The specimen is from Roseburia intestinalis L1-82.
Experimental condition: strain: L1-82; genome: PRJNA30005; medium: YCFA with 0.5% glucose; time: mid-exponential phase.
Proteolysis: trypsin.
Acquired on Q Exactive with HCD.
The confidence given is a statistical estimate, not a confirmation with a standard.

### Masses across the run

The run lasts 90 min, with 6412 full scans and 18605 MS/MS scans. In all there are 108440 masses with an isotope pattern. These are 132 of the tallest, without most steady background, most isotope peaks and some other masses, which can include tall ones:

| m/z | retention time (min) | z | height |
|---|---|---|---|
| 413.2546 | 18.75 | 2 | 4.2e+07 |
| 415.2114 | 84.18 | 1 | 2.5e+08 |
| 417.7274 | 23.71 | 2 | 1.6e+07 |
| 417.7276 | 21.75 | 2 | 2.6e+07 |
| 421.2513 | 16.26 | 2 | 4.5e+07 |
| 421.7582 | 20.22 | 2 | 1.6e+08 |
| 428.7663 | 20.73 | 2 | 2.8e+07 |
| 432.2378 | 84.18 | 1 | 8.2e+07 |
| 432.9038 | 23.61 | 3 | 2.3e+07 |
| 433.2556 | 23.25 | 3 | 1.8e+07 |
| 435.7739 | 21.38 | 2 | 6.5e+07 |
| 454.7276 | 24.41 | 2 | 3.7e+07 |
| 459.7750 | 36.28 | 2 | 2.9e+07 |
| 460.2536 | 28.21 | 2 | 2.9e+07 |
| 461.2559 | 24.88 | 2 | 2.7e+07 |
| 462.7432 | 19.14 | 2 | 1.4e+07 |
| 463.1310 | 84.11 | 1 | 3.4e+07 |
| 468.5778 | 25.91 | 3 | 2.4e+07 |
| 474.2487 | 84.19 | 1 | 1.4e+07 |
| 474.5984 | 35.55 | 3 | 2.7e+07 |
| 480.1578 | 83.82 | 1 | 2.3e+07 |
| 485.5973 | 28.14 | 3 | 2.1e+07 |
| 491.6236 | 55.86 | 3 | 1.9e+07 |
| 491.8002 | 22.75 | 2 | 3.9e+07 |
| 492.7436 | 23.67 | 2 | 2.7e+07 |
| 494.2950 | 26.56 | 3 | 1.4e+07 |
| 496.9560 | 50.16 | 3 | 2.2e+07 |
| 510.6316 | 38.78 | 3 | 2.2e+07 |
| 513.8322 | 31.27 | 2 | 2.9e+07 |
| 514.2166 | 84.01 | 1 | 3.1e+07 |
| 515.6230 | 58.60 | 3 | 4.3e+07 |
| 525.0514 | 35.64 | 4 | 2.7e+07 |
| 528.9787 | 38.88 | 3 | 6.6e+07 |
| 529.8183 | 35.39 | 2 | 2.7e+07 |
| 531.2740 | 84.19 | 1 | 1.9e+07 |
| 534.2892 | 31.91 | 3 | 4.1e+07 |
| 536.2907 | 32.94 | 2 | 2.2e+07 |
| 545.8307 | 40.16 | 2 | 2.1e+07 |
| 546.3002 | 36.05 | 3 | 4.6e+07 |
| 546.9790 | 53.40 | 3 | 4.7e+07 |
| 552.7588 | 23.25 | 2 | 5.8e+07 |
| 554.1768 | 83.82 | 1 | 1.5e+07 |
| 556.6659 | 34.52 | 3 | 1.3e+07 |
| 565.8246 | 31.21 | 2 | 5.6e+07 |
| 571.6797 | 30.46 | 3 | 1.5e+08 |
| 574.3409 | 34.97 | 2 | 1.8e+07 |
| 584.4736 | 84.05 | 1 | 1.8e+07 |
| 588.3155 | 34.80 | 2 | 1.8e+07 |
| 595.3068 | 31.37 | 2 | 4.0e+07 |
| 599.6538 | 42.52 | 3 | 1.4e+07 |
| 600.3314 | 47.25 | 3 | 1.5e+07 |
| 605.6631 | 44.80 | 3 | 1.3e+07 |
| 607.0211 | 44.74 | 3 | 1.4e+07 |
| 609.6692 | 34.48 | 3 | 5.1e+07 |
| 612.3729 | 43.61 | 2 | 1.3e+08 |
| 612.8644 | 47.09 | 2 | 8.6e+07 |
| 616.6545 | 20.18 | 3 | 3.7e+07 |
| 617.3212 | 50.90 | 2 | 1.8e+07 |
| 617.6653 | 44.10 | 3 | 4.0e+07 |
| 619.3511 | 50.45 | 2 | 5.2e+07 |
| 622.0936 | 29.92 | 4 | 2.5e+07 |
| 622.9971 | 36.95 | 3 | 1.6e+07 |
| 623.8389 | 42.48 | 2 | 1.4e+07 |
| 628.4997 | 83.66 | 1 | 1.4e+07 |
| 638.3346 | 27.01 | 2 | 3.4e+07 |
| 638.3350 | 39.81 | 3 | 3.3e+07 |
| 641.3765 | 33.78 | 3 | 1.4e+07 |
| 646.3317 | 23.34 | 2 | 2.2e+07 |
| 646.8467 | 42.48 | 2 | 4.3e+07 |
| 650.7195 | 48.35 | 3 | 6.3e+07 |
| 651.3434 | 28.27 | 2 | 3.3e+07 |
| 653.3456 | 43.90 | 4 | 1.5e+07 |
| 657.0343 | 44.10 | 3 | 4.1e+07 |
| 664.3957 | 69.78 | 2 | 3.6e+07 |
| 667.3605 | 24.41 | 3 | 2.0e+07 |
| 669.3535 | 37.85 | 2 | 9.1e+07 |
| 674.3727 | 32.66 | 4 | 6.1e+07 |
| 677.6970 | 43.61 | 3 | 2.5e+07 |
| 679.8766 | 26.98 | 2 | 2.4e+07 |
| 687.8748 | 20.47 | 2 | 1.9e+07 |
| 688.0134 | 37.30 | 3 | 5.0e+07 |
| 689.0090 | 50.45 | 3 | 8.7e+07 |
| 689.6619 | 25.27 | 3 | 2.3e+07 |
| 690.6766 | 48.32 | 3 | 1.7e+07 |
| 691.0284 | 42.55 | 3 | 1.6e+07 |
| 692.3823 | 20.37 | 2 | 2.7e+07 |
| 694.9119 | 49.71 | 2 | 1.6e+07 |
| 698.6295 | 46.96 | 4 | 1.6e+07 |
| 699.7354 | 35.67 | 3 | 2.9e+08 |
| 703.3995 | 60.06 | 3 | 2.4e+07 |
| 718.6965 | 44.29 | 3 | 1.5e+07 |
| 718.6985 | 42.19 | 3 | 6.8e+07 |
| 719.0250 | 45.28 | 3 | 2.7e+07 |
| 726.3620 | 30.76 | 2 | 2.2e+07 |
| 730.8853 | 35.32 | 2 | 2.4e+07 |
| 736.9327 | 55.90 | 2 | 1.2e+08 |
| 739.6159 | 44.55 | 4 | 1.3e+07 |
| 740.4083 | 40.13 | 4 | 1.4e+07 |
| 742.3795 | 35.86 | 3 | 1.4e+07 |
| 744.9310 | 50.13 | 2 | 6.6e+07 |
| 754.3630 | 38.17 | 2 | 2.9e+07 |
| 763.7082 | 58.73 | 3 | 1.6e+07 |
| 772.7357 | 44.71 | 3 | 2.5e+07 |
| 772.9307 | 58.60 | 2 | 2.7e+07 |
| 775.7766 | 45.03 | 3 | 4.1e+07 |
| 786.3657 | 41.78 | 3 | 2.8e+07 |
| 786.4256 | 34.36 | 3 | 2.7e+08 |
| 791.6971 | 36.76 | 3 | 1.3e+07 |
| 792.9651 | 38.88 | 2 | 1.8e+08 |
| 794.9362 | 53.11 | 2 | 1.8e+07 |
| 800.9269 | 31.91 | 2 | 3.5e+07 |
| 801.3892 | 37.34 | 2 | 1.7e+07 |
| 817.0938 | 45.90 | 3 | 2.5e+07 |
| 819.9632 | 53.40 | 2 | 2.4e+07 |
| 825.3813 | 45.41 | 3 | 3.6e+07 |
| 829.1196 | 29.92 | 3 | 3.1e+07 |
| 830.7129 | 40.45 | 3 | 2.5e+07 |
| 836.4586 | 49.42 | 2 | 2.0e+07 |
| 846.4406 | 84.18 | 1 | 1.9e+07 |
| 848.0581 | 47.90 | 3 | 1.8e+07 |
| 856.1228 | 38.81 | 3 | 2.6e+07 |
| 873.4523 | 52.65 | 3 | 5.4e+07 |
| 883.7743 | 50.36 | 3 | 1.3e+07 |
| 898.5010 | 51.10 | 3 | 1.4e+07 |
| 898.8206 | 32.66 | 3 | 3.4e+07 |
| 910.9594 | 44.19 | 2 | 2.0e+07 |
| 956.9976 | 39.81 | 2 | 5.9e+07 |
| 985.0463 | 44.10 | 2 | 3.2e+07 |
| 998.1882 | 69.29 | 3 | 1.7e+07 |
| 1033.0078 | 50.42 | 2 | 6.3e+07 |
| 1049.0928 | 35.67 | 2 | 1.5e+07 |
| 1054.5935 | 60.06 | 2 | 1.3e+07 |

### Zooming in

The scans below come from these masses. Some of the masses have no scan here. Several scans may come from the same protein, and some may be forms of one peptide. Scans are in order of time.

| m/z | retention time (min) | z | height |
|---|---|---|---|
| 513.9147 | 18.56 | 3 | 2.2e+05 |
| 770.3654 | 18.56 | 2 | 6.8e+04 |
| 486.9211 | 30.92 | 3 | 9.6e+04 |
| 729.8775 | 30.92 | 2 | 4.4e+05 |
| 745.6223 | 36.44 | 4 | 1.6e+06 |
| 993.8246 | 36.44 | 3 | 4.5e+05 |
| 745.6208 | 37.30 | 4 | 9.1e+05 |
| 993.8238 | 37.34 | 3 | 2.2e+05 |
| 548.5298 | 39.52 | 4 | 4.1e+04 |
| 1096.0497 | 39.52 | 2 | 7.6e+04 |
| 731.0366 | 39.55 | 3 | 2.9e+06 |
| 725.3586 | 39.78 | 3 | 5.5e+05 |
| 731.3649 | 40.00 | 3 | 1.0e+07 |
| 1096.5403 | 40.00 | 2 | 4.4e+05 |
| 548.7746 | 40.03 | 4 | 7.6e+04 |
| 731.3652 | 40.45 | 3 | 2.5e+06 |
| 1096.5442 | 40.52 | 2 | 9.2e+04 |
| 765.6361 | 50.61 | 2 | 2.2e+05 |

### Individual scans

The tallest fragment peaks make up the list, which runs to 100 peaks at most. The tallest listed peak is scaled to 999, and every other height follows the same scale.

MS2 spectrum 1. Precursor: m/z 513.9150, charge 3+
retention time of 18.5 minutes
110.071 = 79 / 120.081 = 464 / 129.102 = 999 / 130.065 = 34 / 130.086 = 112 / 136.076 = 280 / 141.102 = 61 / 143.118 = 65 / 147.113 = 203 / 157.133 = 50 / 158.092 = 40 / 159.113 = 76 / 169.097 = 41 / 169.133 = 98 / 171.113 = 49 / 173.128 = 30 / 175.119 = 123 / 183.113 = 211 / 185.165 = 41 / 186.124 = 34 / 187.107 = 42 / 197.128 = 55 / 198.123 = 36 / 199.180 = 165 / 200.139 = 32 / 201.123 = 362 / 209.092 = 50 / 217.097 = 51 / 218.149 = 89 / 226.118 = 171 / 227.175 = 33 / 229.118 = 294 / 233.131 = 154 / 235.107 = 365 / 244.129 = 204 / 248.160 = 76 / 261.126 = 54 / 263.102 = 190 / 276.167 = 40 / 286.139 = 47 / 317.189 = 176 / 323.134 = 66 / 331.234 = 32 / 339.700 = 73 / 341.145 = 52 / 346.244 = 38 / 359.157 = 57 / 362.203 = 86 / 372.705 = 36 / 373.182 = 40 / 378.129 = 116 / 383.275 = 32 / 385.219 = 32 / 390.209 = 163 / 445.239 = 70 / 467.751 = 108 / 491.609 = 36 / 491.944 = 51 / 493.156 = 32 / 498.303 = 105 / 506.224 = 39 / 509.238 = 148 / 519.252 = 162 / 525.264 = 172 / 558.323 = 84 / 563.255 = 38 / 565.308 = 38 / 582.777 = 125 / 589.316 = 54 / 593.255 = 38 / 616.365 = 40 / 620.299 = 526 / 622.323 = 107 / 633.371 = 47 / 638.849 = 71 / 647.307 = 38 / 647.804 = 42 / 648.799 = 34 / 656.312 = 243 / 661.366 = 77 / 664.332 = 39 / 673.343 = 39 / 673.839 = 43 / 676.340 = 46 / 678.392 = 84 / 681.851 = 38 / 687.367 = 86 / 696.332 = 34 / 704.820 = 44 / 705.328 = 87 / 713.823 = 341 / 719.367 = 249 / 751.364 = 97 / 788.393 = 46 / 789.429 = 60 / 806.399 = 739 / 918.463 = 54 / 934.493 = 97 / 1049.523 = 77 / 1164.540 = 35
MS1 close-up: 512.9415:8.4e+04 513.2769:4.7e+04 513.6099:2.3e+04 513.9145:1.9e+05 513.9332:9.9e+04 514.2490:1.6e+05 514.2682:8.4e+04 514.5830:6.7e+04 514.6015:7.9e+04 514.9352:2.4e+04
Fragment assignments: y1 +R (175.119), y2 +T (276.167), y3 +N (390.209), y4 +E (519.252), y5 +T (620.299), y6 +V (719.367), y7 +S (806.399), y8 +K (934.493), y8(2+) (467.751), y9 +D (1049.523), y9(2+) (525.264), y10 +D (1164.540), y10(2+) (582.777), y11(2+) +F (656.312), y12(2+) +D (713.823), b2 +ID (229.118), y1-17 (158.092), y3-17 (373.182), y7-18 (788.393), y11-18(2+) (647.307), y11-17(2+) (647.804), y12-18(2+) (704.820), b6-17(2+) (359.157), a2 (201.123), SV-28 internal (159.113), SV-18 internal (169.097), SV internal (187.107), DF-28 internal (235.107), DK internal (244.129), DF internal (263.102), DFD internal (378.129), DFDD internal (493.156), FDDK internal (506.224), Imm-F (120.081)
Shortlist:
1. IDFDDKSVTENTR	99%

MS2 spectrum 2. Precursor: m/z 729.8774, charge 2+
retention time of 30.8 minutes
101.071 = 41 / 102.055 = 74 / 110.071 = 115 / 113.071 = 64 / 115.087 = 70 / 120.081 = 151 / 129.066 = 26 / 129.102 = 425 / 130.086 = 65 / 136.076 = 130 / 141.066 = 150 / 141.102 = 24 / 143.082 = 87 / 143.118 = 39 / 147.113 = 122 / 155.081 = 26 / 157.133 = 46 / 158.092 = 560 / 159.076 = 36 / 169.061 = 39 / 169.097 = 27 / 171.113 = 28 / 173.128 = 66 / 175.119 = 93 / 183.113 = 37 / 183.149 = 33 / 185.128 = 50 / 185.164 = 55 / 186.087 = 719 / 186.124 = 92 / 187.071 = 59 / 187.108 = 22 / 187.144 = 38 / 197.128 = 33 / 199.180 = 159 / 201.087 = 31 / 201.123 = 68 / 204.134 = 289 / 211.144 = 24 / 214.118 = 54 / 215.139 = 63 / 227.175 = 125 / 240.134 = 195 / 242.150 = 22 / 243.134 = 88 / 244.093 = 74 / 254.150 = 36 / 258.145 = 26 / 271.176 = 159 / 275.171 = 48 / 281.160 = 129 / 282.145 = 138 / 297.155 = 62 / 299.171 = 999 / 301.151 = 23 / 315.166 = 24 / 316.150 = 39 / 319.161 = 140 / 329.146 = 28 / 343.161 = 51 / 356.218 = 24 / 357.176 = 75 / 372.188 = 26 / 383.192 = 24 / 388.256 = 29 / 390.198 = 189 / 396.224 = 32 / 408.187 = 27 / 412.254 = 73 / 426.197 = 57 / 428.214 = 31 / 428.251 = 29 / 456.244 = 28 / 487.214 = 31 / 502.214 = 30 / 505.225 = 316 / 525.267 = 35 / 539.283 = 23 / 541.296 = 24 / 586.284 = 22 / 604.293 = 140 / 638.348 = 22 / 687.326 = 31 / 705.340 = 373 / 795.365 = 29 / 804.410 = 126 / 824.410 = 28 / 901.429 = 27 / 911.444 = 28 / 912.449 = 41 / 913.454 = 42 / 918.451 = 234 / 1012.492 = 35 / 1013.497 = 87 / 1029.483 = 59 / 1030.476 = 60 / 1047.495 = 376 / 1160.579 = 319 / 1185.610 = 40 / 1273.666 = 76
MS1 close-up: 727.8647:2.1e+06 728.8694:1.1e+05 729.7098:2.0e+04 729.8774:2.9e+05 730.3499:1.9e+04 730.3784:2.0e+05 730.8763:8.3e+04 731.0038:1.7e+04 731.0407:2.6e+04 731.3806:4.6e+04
Fragment assignments: y1 +K (147.113), y2 +G (204.134), y3 +N(+0.98) (319.161), y4 +A (390.198), y5 +D (505.225), y6 +V (604.293), y7 +T (705.340), y8 +V (804.410), y9 +N (918.451), y10 +E (1047.495), y11 +L (1160.579), y12 +L (1273.666), b2 +NA (186.087), b3 +L (299.171), b4 +L (412.254), b5 +E (541.296), y1-18 (129.102), y1-17 (130.086), y2-18 (186.124), y2-17 (187.108), y3-18 (301.151), y4-18 (372.188), y5-18 (487.214), y6-18 (586.284), y7-18 (687.326), y9-17 (901.429), y10-18 (1029.483), y10-17 (1030.476), b2-17 (169.061), b3-18 (281.160), b3-17 (282.145), a2 (158.092), a3 (271.176), AL-28 internal (157.133), DA-28 internal (159.076), VT-28 internal (173.128), VT-18 internal (183.113), AL internal (185.128), DA internal (187.071), LL-28 internal (199.180), VT internal (201.123), NV internal (214.118), LE-28 internal (215.139), LL internal (227.175), LE internal (243.134), EN internal (244.093), NVT-18 internal (297.155), NVT internal (315.166), TVD internal (316.150), ENV internal (343.161), LLE internal (356.218), LEN internal (357.176), LENV internal (456.244), Imm-E (102.055)
Shortlist:
1. NALLENVTVDAN(+0.98)GK	99%

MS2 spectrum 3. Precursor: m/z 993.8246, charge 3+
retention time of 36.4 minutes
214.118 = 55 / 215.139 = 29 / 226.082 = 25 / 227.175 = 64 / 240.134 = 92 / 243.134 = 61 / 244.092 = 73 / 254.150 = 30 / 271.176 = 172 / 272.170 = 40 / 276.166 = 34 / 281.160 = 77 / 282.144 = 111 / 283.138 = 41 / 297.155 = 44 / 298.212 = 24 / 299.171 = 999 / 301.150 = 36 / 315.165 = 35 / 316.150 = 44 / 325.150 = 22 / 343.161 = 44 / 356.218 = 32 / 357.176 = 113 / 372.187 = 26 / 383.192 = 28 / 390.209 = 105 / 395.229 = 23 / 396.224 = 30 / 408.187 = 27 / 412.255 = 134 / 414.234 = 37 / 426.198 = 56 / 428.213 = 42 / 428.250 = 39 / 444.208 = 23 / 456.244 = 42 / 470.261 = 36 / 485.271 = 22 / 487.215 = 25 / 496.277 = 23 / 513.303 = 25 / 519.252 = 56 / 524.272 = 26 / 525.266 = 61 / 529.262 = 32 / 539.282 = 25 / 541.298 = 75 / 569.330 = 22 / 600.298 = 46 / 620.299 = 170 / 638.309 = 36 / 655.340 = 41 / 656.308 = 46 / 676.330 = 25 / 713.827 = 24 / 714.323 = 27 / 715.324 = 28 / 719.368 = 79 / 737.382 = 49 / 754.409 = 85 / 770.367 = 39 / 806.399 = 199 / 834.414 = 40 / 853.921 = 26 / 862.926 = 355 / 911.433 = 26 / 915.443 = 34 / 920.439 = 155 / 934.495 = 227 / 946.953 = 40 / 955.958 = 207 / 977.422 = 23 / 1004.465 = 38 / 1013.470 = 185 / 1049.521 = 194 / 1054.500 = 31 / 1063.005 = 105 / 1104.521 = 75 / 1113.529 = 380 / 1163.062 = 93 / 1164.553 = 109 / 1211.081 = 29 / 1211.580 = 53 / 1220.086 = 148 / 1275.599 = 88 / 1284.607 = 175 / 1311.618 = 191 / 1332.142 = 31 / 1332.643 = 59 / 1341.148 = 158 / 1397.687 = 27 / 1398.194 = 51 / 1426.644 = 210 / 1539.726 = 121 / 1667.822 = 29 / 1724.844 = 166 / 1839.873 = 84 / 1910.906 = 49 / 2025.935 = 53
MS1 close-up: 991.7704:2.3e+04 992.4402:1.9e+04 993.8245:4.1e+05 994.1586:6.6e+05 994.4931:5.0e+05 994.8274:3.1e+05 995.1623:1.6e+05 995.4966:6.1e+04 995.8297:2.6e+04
Against scan 2, the neutral mass is about 1520.71 Da heavier. Recurring here: scan 2's b3, b4 and b5. Shifted by that mass: that scan's y1 to 1667.822 (y14 here), y2 to 1724.844 (y15 here), y3 to 1839.873 (y16 here), y4 to 1910.906 (y17 here), y5 to 2025.935 (y18 here).
Fragment assignments: y2 +TR (276.166), y3 +N (390.209), y4 +E (519.252), y5 +T (620.299), y6 +V (719.368), y7 +S (806.399), y8 +K (934.495), y9 +D (1049.521), y9(2+) (525.266), y10 +D (1164.553), y11 +F (1311.618), y11(2+) (656.308), y12 +D (1426.644), y12(2+) (713.827), y13 +I (1539.726), y13(2+) (770.367), y14 +K (1667.822), y14(2+) (834.414), y15 +G (1724.844), y15(2+) (862.926), y16 +N(+0.98) (1839.873), y16(2+) (920.439), y17 +A (1910.906), y17(2+) (955.958), y18 +D (2025.935), y18(2+) (1013.470), y19(2+) +V (1063.005), y20(2+) +T (1113.529), y21(2+) +V (1163.062), y22(2+) +N (1220.086), y23(2+) +E (1284.607), y24(2+) +L (1341.148), y25(2+) +L (1397.687), b3 +NAL (299.171), b4 +L (412.255), b5 +E (541.298), b6 +N (655.340), b7 +V (754.409), y15-18(2+) (853.921), y16-18(2+) (911.433), y17-18(2+) (946.953), y18-18(2+) (1004.465), y19-17(2+) (1054.500), y20-18(2+) (1104.521), y22-18(2+) (1211.081), y22-17(2+) (1211.580), y23-18(2+) (1275.599), y24-18(2+) (1332.142), y24-17(2+) (1332.643), b3-18 (281.160), b3-17 (282.144), b4-17 (395.229), b5-17 (524.272), b6-17 (638.309), b7-17 (737.382), a3 (271.176), a5 (513.303), NV internal (214.118), LE-28 internal (215.139), EN-18 internal (226.082), LL internal (227.175), LE internal (243.134), EN internal (244.092), NVT-18 internal (297.155), ALL internal (298.212), N(+0.98)GK internal (301.150), NVT internal (315.165), TVD internal (316.150), ENV-18 internal (325.150), ENV internal (343.161), LLE internal (356.218), LEN internal (357.176), AN(+0.98)GK internal (372.187), NVTV internal (414.234), ENVT internal (444.208), LENV internal (456.244), LLEN internal (470.261), y12(2+) isotope (714.323), y25(2+) isotope (1398.194)
Shortlist:
1. NALLENVTVDAN(+0.98)GKIDFDDKSVTENTR	99%

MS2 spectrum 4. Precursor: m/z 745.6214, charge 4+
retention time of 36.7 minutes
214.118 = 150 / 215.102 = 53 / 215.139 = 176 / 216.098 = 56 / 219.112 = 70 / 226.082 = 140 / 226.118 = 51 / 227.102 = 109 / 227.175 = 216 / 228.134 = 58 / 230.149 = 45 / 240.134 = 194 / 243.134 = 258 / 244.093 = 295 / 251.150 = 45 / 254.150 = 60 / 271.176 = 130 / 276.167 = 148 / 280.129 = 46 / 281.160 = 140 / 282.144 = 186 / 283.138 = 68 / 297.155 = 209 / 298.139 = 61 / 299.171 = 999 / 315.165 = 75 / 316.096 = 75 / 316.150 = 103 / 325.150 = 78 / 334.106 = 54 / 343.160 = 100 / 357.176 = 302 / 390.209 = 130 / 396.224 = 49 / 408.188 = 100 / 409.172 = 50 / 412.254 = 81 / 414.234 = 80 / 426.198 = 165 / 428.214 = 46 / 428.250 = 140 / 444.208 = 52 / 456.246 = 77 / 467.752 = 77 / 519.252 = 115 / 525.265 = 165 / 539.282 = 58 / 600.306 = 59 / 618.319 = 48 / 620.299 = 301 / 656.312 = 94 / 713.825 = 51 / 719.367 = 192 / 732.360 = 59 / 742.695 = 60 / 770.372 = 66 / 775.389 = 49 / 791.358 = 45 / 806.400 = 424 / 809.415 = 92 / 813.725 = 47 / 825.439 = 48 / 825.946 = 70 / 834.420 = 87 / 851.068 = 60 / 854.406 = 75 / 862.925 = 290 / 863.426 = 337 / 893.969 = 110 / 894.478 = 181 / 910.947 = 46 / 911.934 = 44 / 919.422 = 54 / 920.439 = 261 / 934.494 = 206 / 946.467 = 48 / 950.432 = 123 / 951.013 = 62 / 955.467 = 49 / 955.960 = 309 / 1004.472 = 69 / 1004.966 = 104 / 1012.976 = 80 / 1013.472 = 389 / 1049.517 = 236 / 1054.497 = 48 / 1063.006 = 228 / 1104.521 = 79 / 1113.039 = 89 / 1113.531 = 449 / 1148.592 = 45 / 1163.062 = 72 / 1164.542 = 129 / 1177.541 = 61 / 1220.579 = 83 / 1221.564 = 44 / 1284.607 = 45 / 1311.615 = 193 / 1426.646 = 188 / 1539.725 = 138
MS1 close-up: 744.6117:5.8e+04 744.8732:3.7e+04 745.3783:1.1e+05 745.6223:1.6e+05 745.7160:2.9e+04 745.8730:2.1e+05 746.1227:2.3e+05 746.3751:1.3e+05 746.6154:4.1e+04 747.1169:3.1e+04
Same neutral mass as scan 3, at another charge and at about the same time. Shared peaks include that scan's y15(2+), y16(2+), y17(2+), y18(2+), y19(2+), y20(2+), y21(2+) and y23(2+).
Fragment assignments: y2 +TR (276.167), y3 +N (390.209), y4 +E (519.252), y5 +T (620.299), y6 +V (719.367), y7 +S (806.400), y8 +K (934.494), y8(2+) (467.752), y9 +D (1049.517), y9(2+) (525.265), y10 +D (1164.542), y11 +F (1311.615), y11(2+) (656.312), y12 +D (1426.646), y12(2+) (713.825), y13 +I (1539.725), y13(2+) (770.372), y14(2+) +K (834.420), y15(2+) +G (862.925), y16(2+) +N(+0.98) (920.439), y17(2+) +A (955.960), y18(2+) +D (1013.472), y19(2+) +V (1063.006), y20(2+) +T (1113.531), y20(3+) (742.695), y21(2+) +V (1163.062), y22(3+) +N (813.725), y23(2+) +E (1284.607), b3 +NAL (299.171), b4 +L (412.254), y15-17(2+) (854.406), y16-17(2+) (911.934), y18-18(2+) (1004.472), y18-17(2+) (1004.966), y19-17(2+) (1054.497), y20-18(2+) (1104.521), b3-18 (281.160), b3-17 (282.144), a3 (271.176), NV internal (214.118), VD internal (215.102), LE-28 internal (215.139), NT internal (216.098), EN-18 internal (226.082), LL internal (227.175), LE internal (243.134), EN internal (244.093), NVT-18 internal (297.155), TVD-18 internal (298.139), NVT internal (315.165), TVD internal (316.150), ENV-18 internal (325.150), ENV internal (343.160), LEN internal (357.176), NVTV internal (414.234), ENVT internal (444.208), LENV internal (456.246), y15(2+) isotope (863.426)
Shortlist:
1. NALLENVTVDAN(+0.98)GKIDFDDKSVTENTR	98%

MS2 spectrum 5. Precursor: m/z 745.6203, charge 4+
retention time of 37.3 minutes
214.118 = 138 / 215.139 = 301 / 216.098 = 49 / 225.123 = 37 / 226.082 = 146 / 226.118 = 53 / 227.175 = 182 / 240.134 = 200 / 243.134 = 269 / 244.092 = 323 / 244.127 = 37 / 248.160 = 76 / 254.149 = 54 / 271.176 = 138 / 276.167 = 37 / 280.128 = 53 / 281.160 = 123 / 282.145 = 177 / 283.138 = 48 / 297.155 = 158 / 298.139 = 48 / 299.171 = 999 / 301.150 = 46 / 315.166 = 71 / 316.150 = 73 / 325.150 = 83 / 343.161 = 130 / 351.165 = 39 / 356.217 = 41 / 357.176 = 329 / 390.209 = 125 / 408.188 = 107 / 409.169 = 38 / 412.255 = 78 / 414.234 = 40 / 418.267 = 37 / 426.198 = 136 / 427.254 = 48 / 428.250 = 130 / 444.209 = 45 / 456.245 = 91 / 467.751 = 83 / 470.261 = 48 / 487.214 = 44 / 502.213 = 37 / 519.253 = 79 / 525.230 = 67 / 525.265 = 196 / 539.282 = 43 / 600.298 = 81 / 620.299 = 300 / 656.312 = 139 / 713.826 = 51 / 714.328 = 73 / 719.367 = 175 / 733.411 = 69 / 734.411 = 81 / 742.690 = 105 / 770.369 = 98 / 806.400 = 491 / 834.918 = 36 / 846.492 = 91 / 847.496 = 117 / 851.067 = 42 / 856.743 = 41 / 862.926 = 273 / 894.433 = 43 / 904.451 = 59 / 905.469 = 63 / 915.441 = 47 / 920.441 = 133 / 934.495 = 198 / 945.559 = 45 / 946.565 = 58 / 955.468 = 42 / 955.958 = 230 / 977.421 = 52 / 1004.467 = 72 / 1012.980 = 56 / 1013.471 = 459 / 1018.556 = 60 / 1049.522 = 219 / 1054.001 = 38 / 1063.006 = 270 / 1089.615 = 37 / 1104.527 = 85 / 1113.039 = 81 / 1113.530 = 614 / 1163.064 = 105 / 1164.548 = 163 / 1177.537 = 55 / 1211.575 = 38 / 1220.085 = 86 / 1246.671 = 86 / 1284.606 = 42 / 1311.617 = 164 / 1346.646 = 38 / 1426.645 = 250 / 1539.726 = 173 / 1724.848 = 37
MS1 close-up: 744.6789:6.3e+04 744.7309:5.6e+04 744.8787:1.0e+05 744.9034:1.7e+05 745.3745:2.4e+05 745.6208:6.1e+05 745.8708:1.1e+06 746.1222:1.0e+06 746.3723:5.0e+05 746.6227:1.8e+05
The same neutral mass as scan 3, at another charge. Recurring here: scan 3's y16(2+), y17(2+), y18(2+), y19(2+), y20(2+), y21(2+), y22(2+) and y23(2+).
Fragment assignments: y2 +TR (276.167), y3 +N (390.209), y4 +E (519.253), y5 +T (620.299), y6 +V (719.367), y7 +S (806.400), y8 +K (934.495), y8(2+) (467.751), y9 +D (1049.522), y9(2+) (525.265), y10 +D (1164.548), y11 +F (1311.617), y11(2+) (656.312), y12 +D (1426.645), y12(2+) (713.826), y13 +I (1539.726), y13(2+) (770.369), y15 +GK (1724.848), y15(2+) (862.926), y16(2+) +N(+0.98) (920.441), y17(2+) +A (955.958), y18(2+) +D (1013.471), y19(2+) +V (1063.006), y20(2+) +T (1113.530), y20(3+) (742.690), y21(2+) +V (1163.064), y22(2+) +N (1220.085), y23(2+) +E (1284.606), y23(3+) (856.743), y24(3+) +L (894.433), b3 +NAL (299.171), b4 +L (412.255), b16(2+) (834.918), y18-18(2+) (1004.467), y19-18(2+) (1054.001), y20-18(2+) (1104.527), y22-17(2+) (1211.575), b3-18 (281.160), b3-17 (282.145), a3 (271.176), NV internal (214.118), LE-28 internal (215.139), NT internal (216.098), LE-18 internal (225.123), EN-18 internal (226.082), LL internal (227.175), LE internal (243.134), EN internal (244.092), NVT-18 internal (297.155), TVD-18 internal (298.139), N(+0.98)GK internal (301.150), NVT internal (315.166), TVD internal (316.150), ENV-18 internal (325.150), ENV internal (343.161), LLE internal (356.217), LEN internal (357.176), NVTV internal (414.234), ALLE internal (427.254), ENVT internal (444.209), LENV internal (456.245), LLEN internal (470.261), y12(2+) isotope (714.328)
Shortlist:
1. NALLENVTVDAN(+0.98)GKIDFDDKSVTENTR	99%

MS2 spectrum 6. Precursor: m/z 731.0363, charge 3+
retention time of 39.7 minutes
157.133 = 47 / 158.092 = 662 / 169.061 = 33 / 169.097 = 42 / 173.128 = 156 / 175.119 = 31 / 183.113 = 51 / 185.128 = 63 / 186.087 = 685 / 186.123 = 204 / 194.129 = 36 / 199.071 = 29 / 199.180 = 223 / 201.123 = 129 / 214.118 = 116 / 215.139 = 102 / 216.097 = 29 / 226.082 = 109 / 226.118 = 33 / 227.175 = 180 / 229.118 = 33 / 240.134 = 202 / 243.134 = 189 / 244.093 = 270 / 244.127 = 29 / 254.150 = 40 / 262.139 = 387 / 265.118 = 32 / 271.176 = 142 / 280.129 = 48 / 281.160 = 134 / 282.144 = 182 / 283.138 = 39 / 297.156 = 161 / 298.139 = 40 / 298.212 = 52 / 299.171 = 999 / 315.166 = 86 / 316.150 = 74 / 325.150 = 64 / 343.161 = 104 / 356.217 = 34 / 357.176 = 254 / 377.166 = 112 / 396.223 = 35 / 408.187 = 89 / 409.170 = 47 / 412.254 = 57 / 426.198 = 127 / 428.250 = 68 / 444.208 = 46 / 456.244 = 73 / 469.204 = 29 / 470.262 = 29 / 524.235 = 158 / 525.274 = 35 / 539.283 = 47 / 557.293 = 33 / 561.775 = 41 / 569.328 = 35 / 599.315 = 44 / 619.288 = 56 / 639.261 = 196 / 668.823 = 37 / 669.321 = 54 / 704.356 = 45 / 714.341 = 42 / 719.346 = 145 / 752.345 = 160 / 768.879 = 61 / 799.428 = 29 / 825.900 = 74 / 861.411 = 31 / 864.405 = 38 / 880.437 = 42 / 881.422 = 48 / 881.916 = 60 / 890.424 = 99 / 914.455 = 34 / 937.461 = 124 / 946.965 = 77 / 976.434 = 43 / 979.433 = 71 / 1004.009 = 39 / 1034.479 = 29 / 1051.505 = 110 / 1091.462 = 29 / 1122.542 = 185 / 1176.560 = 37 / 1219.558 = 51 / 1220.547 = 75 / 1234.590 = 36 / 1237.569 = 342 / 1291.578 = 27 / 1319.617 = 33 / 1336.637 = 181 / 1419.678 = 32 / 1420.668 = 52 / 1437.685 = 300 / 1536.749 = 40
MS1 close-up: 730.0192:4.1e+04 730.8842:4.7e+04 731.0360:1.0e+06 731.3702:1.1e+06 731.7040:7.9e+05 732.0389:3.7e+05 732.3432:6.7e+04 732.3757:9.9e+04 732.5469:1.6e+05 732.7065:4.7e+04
Relative to scan 2, this peptide measures about 732.35 Da heavier. The peaks in common include scan 2's b2, b3 and b4. Moved by the same mass: that scan's y3 to 1051.505 (y9 here), y4 to 1122.542 (y10 here), y5 to 1237.569 (y11 here), y6 to 1336.637 (y12 here), y7 to 1437.685 (y13 here).
Fragment assignments: y2 +DK (262.139), y3 +D (377.166), y4 +F (524.235), y5 +D (639.261), y6 +I (752.345), y7 +K (880.437), y8 +G (937.461), y9 +N (1051.505), y10 +A (1122.542), y10(2+) (561.775), y11 +D (1237.569), y11(2+) (619.288), y12 +V (1336.637), y12(2+) (668.823), y13 +T (1437.685), y13(2+) (719.346), y14 +V (1536.749), y14(2+) (768.879), y15(2+) +N (825.900), y16(2+) +E (890.424), y17(2+) +L (946.965), b2 +NA (186.087), b3 +L (299.171), b4 +L (412.254), y2-18 (244.127), y9-17 (1034.479), y11-18 (1219.558), y11-17 (1220.547), y12-17 (1319.617), y13-18 (1419.678), y13-17 (1420.668), y16-18(2+) (881.422), y16-17(2+) (881.916), b2-17 (169.061), b3-18 (281.160), b3-17 (282.144), a2 (158.092), a3 (271.176), AL-28 internal (157.133), VT-28 internal (173.128), VT-18 internal (183.113), AL internal (185.128), GK internal (186.123), LL-28 internal (199.180), VT internal (201.123), NV internal (214.118), LE-28 internal (215.139), EN-28 internal (216.097), EN-18 internal (226.082), LL internal (227.175), ID internal (229.118), LE internal (243.134), EN internal (244.093), NVT-18 internal (297.156), TVD-18 internal (298.139), ALL internal (298.212), NVT internal (315.166), TVD internal (316.150), ENV-18 internal (325.150), ENV internal (343.161), LLE internal (356.217), LEN internal (357.176), ENVT internal (444.208), LENV internal (456.244), LLEN internal (470.262), y12(2+) isotope (669.321)
Shortlist:
1. NALLENVTVDANGKIDFDDK	99%

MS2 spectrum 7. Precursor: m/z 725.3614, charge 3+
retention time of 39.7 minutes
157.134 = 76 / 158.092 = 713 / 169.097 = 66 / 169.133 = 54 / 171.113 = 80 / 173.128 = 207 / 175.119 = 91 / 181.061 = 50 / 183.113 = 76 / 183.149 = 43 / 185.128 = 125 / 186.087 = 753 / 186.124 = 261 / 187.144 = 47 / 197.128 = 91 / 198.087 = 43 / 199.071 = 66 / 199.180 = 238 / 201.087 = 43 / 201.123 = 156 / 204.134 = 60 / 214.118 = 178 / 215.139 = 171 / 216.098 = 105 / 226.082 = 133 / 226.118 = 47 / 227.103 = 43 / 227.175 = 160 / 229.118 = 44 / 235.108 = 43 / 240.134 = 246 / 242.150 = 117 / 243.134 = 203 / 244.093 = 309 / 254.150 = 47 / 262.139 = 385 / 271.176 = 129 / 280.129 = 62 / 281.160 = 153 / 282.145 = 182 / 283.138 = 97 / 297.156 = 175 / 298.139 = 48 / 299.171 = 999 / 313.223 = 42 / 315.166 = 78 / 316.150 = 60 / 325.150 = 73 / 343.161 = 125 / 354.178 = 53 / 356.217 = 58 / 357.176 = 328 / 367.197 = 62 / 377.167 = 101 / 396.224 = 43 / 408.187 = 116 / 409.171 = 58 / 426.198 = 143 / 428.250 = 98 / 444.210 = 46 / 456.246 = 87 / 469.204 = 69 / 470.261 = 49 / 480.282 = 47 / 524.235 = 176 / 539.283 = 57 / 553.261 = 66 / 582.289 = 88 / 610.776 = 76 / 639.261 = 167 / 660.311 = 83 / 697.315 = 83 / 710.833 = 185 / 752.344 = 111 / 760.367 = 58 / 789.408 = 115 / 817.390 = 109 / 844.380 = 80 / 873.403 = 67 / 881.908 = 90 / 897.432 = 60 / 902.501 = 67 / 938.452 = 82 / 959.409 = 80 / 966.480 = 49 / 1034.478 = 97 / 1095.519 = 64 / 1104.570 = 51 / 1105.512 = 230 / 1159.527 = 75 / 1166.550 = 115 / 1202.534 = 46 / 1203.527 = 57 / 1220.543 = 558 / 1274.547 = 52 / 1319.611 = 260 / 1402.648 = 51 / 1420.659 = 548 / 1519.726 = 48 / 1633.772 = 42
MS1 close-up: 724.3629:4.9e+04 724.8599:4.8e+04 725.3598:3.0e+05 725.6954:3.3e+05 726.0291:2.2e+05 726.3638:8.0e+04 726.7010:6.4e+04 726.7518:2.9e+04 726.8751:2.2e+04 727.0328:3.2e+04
Against scan 6, the neutral mass is about 17.02 Da lighter. The peaks in common include scan 6's b2, b3, y2, y3, y4, y5 and y6. Moved by the same mass, divided by the ion's charge: that scan's y9 to 1034.478, y10 to 1105.512, y10(2+) to 553.261, y11 to 1220.543, y11(2+) to 610.776.
Fragment assignments: y2 +DK (262.139), y3 +D (377.167), y4 +F (524.235), y5 +D (639.261), y6 +I (752.344), y9 +N(-17.03)GK (1034.478), y10 +A (1105.512), y10(2+) (553.261), y11 +D (1220.543), y11(2+) (610.776), y12 +V (1319.611), y12(2+) (660.311), y13 +T (1420.659), y13(2+) (710.833), y14 +V (1519.726), y14(2+) (760.367), y15 +N (1633.772), y15(2+) (817.390), y16(2+) +E (881.908), y17(2+) +L (938.452), b2 +NA (186.087), b3 +L (299.171), y11-18 (1202.534), y11-17 (1203.527), y13-18 (1402.648), y16-17(2+) (873.403), b3-18 (281.160), b3-17 (282.145), a2 (158.092), a3 (271.176), AL-28 internal (157.134), VT-28 internal (173.128), VT-18 internal (183.113), AL internal (185.128), GK internal (186.124), LL-28 internal (199.180), VT internal (201.123), NV internal (214.118), LE-28 internal (215.139), EN-28 internal (216.098), AN(-17.03)G internal (226.082), LL internal (227.175), ID internal (229.118), LE internal (243.134), EN internal (244.093), N(-17.03)GK internal (283.138), NVT-18 internal (297.156), TVD-18 internal (298.139), NVT internal (315.166), TVD internal (316.150), ENV-18 internal (325.150), ENV internal (343.161), AN(-17.03)GK internal (354.178), LLE internal (356.217), LEN internal (357.176), N(-17.03)GKI internal (396.224), ENVT internal (444.210), LENV internal (456.246), LLEN internal (470.261)
Shortlist:
1. NALLENVTVDAN(-17.03)GKIDFDDK	70%

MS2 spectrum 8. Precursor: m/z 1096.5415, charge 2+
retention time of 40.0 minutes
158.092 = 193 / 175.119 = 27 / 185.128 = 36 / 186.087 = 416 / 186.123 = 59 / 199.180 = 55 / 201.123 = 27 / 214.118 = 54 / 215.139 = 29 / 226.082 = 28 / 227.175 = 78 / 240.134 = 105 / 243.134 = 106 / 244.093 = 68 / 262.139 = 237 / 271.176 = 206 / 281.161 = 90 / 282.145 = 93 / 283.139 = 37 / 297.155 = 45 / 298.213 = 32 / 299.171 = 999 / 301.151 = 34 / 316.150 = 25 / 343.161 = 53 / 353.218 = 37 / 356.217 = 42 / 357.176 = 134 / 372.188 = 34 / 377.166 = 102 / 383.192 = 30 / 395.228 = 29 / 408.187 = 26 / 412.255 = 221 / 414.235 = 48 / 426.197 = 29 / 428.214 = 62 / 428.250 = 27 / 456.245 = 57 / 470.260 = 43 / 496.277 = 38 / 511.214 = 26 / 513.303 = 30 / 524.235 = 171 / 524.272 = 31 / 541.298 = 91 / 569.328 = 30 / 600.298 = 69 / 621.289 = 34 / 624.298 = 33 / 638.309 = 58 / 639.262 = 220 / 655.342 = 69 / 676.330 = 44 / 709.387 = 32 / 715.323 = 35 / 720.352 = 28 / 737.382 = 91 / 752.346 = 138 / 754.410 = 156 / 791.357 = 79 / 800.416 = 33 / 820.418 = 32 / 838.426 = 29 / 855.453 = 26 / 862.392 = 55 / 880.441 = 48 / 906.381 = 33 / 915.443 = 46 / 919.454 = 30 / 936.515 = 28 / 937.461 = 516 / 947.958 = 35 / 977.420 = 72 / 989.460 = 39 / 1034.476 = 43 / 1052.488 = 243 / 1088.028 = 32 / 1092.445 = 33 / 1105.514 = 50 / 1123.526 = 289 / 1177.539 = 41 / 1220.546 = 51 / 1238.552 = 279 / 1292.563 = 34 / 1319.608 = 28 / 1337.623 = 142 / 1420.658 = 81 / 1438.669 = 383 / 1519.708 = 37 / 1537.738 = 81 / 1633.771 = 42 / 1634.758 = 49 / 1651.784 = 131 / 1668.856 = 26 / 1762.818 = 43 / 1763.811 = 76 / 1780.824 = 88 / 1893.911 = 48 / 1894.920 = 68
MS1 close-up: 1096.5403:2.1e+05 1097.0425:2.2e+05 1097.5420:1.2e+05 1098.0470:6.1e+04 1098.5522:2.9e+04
Against scan 6, this peptide measures about 0.98 Da heavier. The peaks in common include that scan's b4, y2, y3, y4, y5, y6, y7 and y8. Moved by the same mass: scan 6's y9 to 1052.488, y10 to 1123.526, y11 to 1238.552, y12 to 1337.623, y13 to 1438.669.
Fragment assignments: y2 +DK (262.139), y3 +D (377.166), y4 +F (524.235), y5 +D (639.262), y6 +I (752.346), y7 +K (880.441), y8 +G (937.461), y9 +N(+0.98) (1052.488), y10 +A (1123.526), y11 +D (1238.552), y12 +V (1337.623), y13 +T (1438.669), y14 +V (1537.738), y15 +N (1651.784), y16 +E (1780.824), y17 +L (1893.911), b2 +NA (186.087), b3 +L (299.171), b4 +L (412.255), b5 +E (541.298), b6 +N (655.342), b7 +V (754.410), b8 +T (855.453), b16 (1668.856), y8-18 (919.454), y9-18 (1034.476), y10-18 (1105.514), y11-18 (1220.546), y12-18 (1319.608), y13-18 (1420.658), y15-18 (1633.771), y15-17 (1634.758), y16-18 (1762.818), y16-17 (1763.811), b3-18 (281.161), b3-17 (282.145), b4-17 (395.228), b5-17 (524.272), b6-17 (638.309), b7-17 (737.382), b8-17 (838.426), b9-18 (936.515), a2 (158.092), a3 (271.176), a5 (513.303), p-17(2+) (1088.028), AL internal (185.128), GK internal (186.123), LL-28 internal (199.180), VT internal (201.123), NV internal (214.118), LE-28 internal (215.139), EN-18 internal (226.082), LL internal (227.175), LE internal (243.134), EN internal (244.093), ALL internal (298.213), N(+0.98)GK internal (301.151), TVD internal (316.150), ENV internal (343.161), LLE internal (356.217), LEN internal (357.176), AN(+0.98)GK internal (372.188), NVTV internal (414.235), LENV internal (456.245), LLEN internal (470.260), y17 isotope (1894.920)
Shortlist:
1. NALLENVTVDAN(+0.98)GKIDFDDK	99%

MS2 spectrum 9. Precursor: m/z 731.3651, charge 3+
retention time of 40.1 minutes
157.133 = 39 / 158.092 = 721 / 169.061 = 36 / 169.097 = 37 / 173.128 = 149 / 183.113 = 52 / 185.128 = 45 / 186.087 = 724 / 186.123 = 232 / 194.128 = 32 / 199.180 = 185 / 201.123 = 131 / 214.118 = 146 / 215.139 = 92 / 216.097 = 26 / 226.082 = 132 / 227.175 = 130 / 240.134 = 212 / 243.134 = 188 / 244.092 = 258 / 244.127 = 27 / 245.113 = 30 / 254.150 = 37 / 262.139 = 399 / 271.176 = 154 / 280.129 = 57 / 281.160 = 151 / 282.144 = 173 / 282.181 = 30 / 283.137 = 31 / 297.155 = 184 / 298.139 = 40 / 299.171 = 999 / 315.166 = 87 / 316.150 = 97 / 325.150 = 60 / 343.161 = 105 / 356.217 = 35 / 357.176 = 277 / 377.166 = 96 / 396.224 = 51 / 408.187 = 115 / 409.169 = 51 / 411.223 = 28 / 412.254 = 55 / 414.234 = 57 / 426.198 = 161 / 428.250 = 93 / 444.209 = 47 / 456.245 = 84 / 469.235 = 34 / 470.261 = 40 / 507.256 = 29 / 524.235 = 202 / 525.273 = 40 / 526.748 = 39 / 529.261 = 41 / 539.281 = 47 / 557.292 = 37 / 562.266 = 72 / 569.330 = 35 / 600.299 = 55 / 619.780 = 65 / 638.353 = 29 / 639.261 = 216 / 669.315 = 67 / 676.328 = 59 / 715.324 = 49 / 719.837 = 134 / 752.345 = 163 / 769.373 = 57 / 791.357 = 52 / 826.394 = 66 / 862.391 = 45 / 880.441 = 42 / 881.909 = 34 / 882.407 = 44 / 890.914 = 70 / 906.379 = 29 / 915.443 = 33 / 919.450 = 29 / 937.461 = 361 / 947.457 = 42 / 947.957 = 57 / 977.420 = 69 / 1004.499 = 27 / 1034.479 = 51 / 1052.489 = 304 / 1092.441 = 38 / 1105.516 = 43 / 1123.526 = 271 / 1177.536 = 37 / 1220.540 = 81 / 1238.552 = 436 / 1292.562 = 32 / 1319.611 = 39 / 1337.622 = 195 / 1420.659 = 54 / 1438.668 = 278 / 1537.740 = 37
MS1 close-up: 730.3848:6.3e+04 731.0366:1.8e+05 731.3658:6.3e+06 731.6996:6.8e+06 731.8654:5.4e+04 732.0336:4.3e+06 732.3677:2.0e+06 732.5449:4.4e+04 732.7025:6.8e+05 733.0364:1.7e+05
The same neutral mass as scan 8, at another charge and at about the same time. The peaks in common include scan 8's y7, y8, y9, y10, y11, y12, y13 and y14.
Fragment assignments: y2 +DK (262.139), y3 +D (377.166), y4 +F (524.235), y5 +D (639.261), y6 +I (752.345), y7 +K (880.441), y8 +G (937.461), y8(2+) (469.235), y9 +N(+0.98) (1052.489), y9(2+) (526.748), y10 +A (1123.526), y10(2+) (562.266), y11 +D (1238.552), y11(2+) (619.780), y12 +V (1337.622), y12(2+) (669.315), y13 +T (1438.668), y13(2+) (719.837), y14 +V (1537.740), y14(2+) (769.373), y15(2+) +N (826.394), y16(2+) +E (890.914), y17(2+) +L (947.457), b2 +NA (186.087), b3 +L (299.171), b4 +L (412.254), y2-18 (244.127), y2-17 (245.113), y8-18 (919.450), y9-18 (1034.479), y10-18 (1105.516), y11-18 (1220.540), y12-18 (1319.611), y13-18 (1420.659), y16-18(2+) (881.909), y16-17(2+) (882.407), b2-17 (169.061), b3-18 (281.160), b3-17 (282.144), a2 (158.092), a3 (271.176), AL-28 internal (157.133), VT-28 internal (173.128), VT-18 internal (183.113), AL internal (185.128), GK internal (186.123), LL-28 internal (199.180), VT internal (201.123), NV internal (214.118), LE-28 internal (215.139), EN-28 internal (216.097), EN-18 internal (226.082), LL internal (227.175), LE internal (243.134), EN internal (244.092), NVT-18 internal (297.155), TVD-18 internal (298.139), NVT internal (315.166), TVD internal (316.150), ENV-18 internal (325.150), ENV internal (343.161), LLE internal (356.217), LEN internal (357.176), NVTV internal (414.234), ENVT internal (444.209), LENV internal (456.245), LLEN internal (470.261), y17(2+) isotope (947.957)
Shortlist:
1. NALLENVTVDAN(+0.98)GKIDFDDK	99%

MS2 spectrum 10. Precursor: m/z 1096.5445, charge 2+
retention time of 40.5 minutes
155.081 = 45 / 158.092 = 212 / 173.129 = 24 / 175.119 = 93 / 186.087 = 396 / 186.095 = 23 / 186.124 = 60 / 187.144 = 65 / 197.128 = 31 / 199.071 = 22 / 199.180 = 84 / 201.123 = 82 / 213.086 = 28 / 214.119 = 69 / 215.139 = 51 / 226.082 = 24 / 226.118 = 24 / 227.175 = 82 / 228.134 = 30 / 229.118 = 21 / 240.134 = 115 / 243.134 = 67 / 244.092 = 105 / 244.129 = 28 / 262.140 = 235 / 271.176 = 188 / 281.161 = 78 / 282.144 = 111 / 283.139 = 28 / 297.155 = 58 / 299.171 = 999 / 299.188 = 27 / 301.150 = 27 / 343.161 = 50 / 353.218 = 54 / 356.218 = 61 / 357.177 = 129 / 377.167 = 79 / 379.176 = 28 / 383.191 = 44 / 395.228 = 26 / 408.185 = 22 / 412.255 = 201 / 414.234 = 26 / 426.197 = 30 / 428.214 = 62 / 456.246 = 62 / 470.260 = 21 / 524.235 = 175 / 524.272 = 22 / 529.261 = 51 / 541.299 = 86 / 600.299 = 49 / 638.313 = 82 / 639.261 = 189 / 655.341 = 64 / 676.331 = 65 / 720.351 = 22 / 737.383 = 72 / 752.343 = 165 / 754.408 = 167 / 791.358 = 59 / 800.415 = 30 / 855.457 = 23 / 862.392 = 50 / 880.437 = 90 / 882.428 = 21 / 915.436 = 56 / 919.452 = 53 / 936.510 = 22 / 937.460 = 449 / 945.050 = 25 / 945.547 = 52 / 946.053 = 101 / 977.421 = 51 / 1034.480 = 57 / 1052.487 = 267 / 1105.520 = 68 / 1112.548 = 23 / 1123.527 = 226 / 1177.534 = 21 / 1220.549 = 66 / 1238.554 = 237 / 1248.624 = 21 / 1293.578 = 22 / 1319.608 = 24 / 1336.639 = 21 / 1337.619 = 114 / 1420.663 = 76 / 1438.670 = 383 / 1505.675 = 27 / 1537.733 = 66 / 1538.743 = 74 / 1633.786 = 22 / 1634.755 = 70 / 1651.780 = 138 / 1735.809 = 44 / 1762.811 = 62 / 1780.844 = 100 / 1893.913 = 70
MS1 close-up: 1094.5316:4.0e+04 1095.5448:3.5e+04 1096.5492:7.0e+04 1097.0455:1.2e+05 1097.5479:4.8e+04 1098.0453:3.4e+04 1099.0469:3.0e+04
Same neutral mass as scan 9, in a different charge state and at about the same time. Recurring here: scan 9's y7, y8, y9, y10, y11, y12, y13 and y14.
Fragment assignments: y2 +DK (262.140), y3 +D (377.167), y4 +F (524.235), y5 +D (639.261), y6 +I (752.343), y7 +K (880.437), y8 +G (937.460), y9 +N(+0.98) (1052.487), y10 +A (1123.527), y11 +D (1238.554), y12 +V (1337.619), y13 +T (1438.670), y14 +V (1537.733), y15 +N (1651.780), y17 +LE (1893.913), b2 +NA (186.087), b3 +L (299.171), b4 +L (412.255), b5 +E (541.299), b6 +N (655.341), b7 +V (754.408), b8 +T (855.457), y2-18 (244.129), y8-18 (919.452), y9-18 (1034.480), y10-18 (1105.520), y11-18 (1220.549), y12-18 (1319.608), y13-18 (1420.663), y15-17 (1634.755), y16-18 (1762.811), b3-18 (281.161), b3-17 (282.144), b4-17 (395.228), b5-17 (524.272), b6-17 (638.313), b7-17 (737.383), b9-18 (936.510), a2 (158.092), a3 (271.176), VT-28 internal (173.129), GK internal (186.124), LL-28 internal (199.180), VT internal (201.123), NV internal (214.119), LE-28 internal (215.139), EN-18 internal (226.082), LL internal (227.175), ID internal (229.118), LE internal (243.134), EN internal (244.092), N(+0.98)GK internal (301.150), ENV internal (343.161), LLE internal (356.218), LEN internal (357.177), NVTV internal (414.234), LENV internal (456.246), LLEN internal (470.260), y14 isotope (1538.743)
Shortlist:
1. NALLENVTVDAN(+0.98)GKIDFDDK	99%

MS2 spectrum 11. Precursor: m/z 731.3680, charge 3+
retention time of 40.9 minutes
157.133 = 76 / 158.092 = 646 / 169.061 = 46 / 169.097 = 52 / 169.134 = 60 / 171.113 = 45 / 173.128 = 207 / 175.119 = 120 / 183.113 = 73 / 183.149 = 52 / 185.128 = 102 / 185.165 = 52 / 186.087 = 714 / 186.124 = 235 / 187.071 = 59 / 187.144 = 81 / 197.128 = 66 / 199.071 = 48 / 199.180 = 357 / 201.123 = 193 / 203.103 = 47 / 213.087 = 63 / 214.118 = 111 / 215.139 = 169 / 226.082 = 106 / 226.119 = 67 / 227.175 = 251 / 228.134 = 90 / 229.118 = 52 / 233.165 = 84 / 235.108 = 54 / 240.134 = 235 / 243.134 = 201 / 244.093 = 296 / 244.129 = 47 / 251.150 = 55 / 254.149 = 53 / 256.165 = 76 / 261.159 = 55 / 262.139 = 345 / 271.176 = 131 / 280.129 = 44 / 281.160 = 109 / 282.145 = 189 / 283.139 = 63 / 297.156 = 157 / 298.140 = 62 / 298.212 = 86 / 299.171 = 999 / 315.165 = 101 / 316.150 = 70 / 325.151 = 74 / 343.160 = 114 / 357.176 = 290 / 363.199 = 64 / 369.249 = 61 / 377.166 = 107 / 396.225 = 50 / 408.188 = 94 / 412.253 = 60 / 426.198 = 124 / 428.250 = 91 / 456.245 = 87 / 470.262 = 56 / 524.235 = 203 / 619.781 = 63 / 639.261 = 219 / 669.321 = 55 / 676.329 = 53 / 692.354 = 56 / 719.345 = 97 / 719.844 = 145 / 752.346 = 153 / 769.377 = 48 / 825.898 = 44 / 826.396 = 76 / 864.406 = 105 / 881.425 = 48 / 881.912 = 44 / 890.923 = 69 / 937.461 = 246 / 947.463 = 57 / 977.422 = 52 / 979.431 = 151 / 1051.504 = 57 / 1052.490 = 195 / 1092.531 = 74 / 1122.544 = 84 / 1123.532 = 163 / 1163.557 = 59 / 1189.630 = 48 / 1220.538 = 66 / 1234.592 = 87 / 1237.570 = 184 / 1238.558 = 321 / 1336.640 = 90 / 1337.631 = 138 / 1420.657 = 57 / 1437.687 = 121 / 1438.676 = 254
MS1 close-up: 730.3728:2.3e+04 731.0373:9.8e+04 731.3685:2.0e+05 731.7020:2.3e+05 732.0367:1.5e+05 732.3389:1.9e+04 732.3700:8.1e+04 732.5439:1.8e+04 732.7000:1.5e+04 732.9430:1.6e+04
The same neutral mass as scan 10, in a different charge state and at about the same time. Shared peaks include that scan's y5, y6, y8, y9, y10, y11, y12 and y13.
Fragment assignments: y2 +DK (262.139), y3 +D (377.166), y4 +F (524.235), y5 +D (639.261), y6 +I (752.346), y8 +GK (937.461), y9 +N(+0.98) (1052.490), y10 +A (1123.532), y11 +D (1238.558), y11(2+) (619.781), y12 +V (1337.631), y12(2+) (669.321), y13 +T (1438.676), y13(2+) (719.844), y14(2+) +V (769.377), y15(2+) +N (826.396), y16(2+) +E (890.923), y17(2+) +L (947.463), b2 +NA (186.087), b3 +L (299.171), b4 +L (412.253), y2-18 (244.129), y11-18 (1220.538), y13-18 (1420.657), y16-18(2+) (881.912), b2-17 (169.061), b3-18 (281.160), b3-17 (282.145), a2 (158.092), a3 (271.176), AL-28 internal (157.133), VT-28 internal (173.128), VT-18 internal (183.113), AL internal (185.128), GK internal (186.124), DA internal (187.071), LL-28 internal (199.180), VT internal (201.123), NV internal (214.118), LE-28 internal (215.139), EN-18 internal (226.082), LL internal (227.175), ID internal (229.118), LE internal (243.134), EN internal (244.093), NVT-18 internal (297.156), TVD-18 internal (298.140), ALL internal (298.212), NVT internal (315.165), TVD internal (316.150), ENV-18 internal (325.151), ENV internal (343.160), LEN internal (357.176), LENV internal (456.245), LLEN internal (470.262)
Shortlist:
1. NALLENVTVDAN(+0.98)GKIDFDDK	98%

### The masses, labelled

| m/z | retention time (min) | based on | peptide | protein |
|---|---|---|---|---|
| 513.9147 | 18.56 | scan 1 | IDFDDKSVTENTR | pckA |
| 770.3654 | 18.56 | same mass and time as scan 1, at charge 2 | IDFDDKSVTENTR | pckA |
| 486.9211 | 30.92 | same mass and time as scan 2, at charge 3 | NALLENVTVDAN(+0.98)GK | pckA |
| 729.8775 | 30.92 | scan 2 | NALLENVTVDAN(+0.98)GK | pckA |
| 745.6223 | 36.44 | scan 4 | NALLENVTVDAN(+0.98)GKIDFDDKSVTENTR | pckA |
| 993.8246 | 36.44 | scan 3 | NALLENVTVDAN(+0.98)GKIDFDDKSVTENTR | pckA |
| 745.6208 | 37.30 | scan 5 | NALLENVTVDAN(+0.98)GKIDFDDKSVTENTR | pckA |
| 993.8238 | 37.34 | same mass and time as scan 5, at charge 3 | NALLENVTVDAN(+0.98)GKIDFDDKSVTENTR | pckA |
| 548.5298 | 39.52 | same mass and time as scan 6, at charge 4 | NALLENVTVDANGKIDFDDK | pckA |
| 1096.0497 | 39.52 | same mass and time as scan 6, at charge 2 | NALLENVTVDANGKIDFDDK | pckA |
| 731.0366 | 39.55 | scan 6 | NALLENVTVDANGKIDFDDK | pckA |
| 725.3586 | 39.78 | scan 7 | NALLENVTVDAN(-17.03)GKIDFDDK (uncertain) | pckA, if the peptide is right |
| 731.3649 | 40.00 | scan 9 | NALLENVTVDAN(+0.98)GKIDFDDK | pckA |
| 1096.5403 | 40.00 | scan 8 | NALLENVTVDAN(+0.98)GKIDFDDK | pckA |
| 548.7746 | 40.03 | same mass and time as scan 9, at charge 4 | NALLENVTVDAN(+0.98)GKIDFDDK | pckA |
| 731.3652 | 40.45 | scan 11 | NALLENVTVDAN(+0.98)GKIDFDDK | pckA |
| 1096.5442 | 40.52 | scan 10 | NALLENVTVDAN(+0.98)GKIDFDDK | pckA |
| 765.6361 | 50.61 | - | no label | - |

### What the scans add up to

- Scans 1, 2, 3, 4, 5, 6, 8, 9, 10 and 11: 4 peptides of Phosphoenolpyruvate carboxykinase (ATP) (pckA, C7GDF5). These scans cover residues 301-327 of its 534 residues. Scan 7 may belong here too.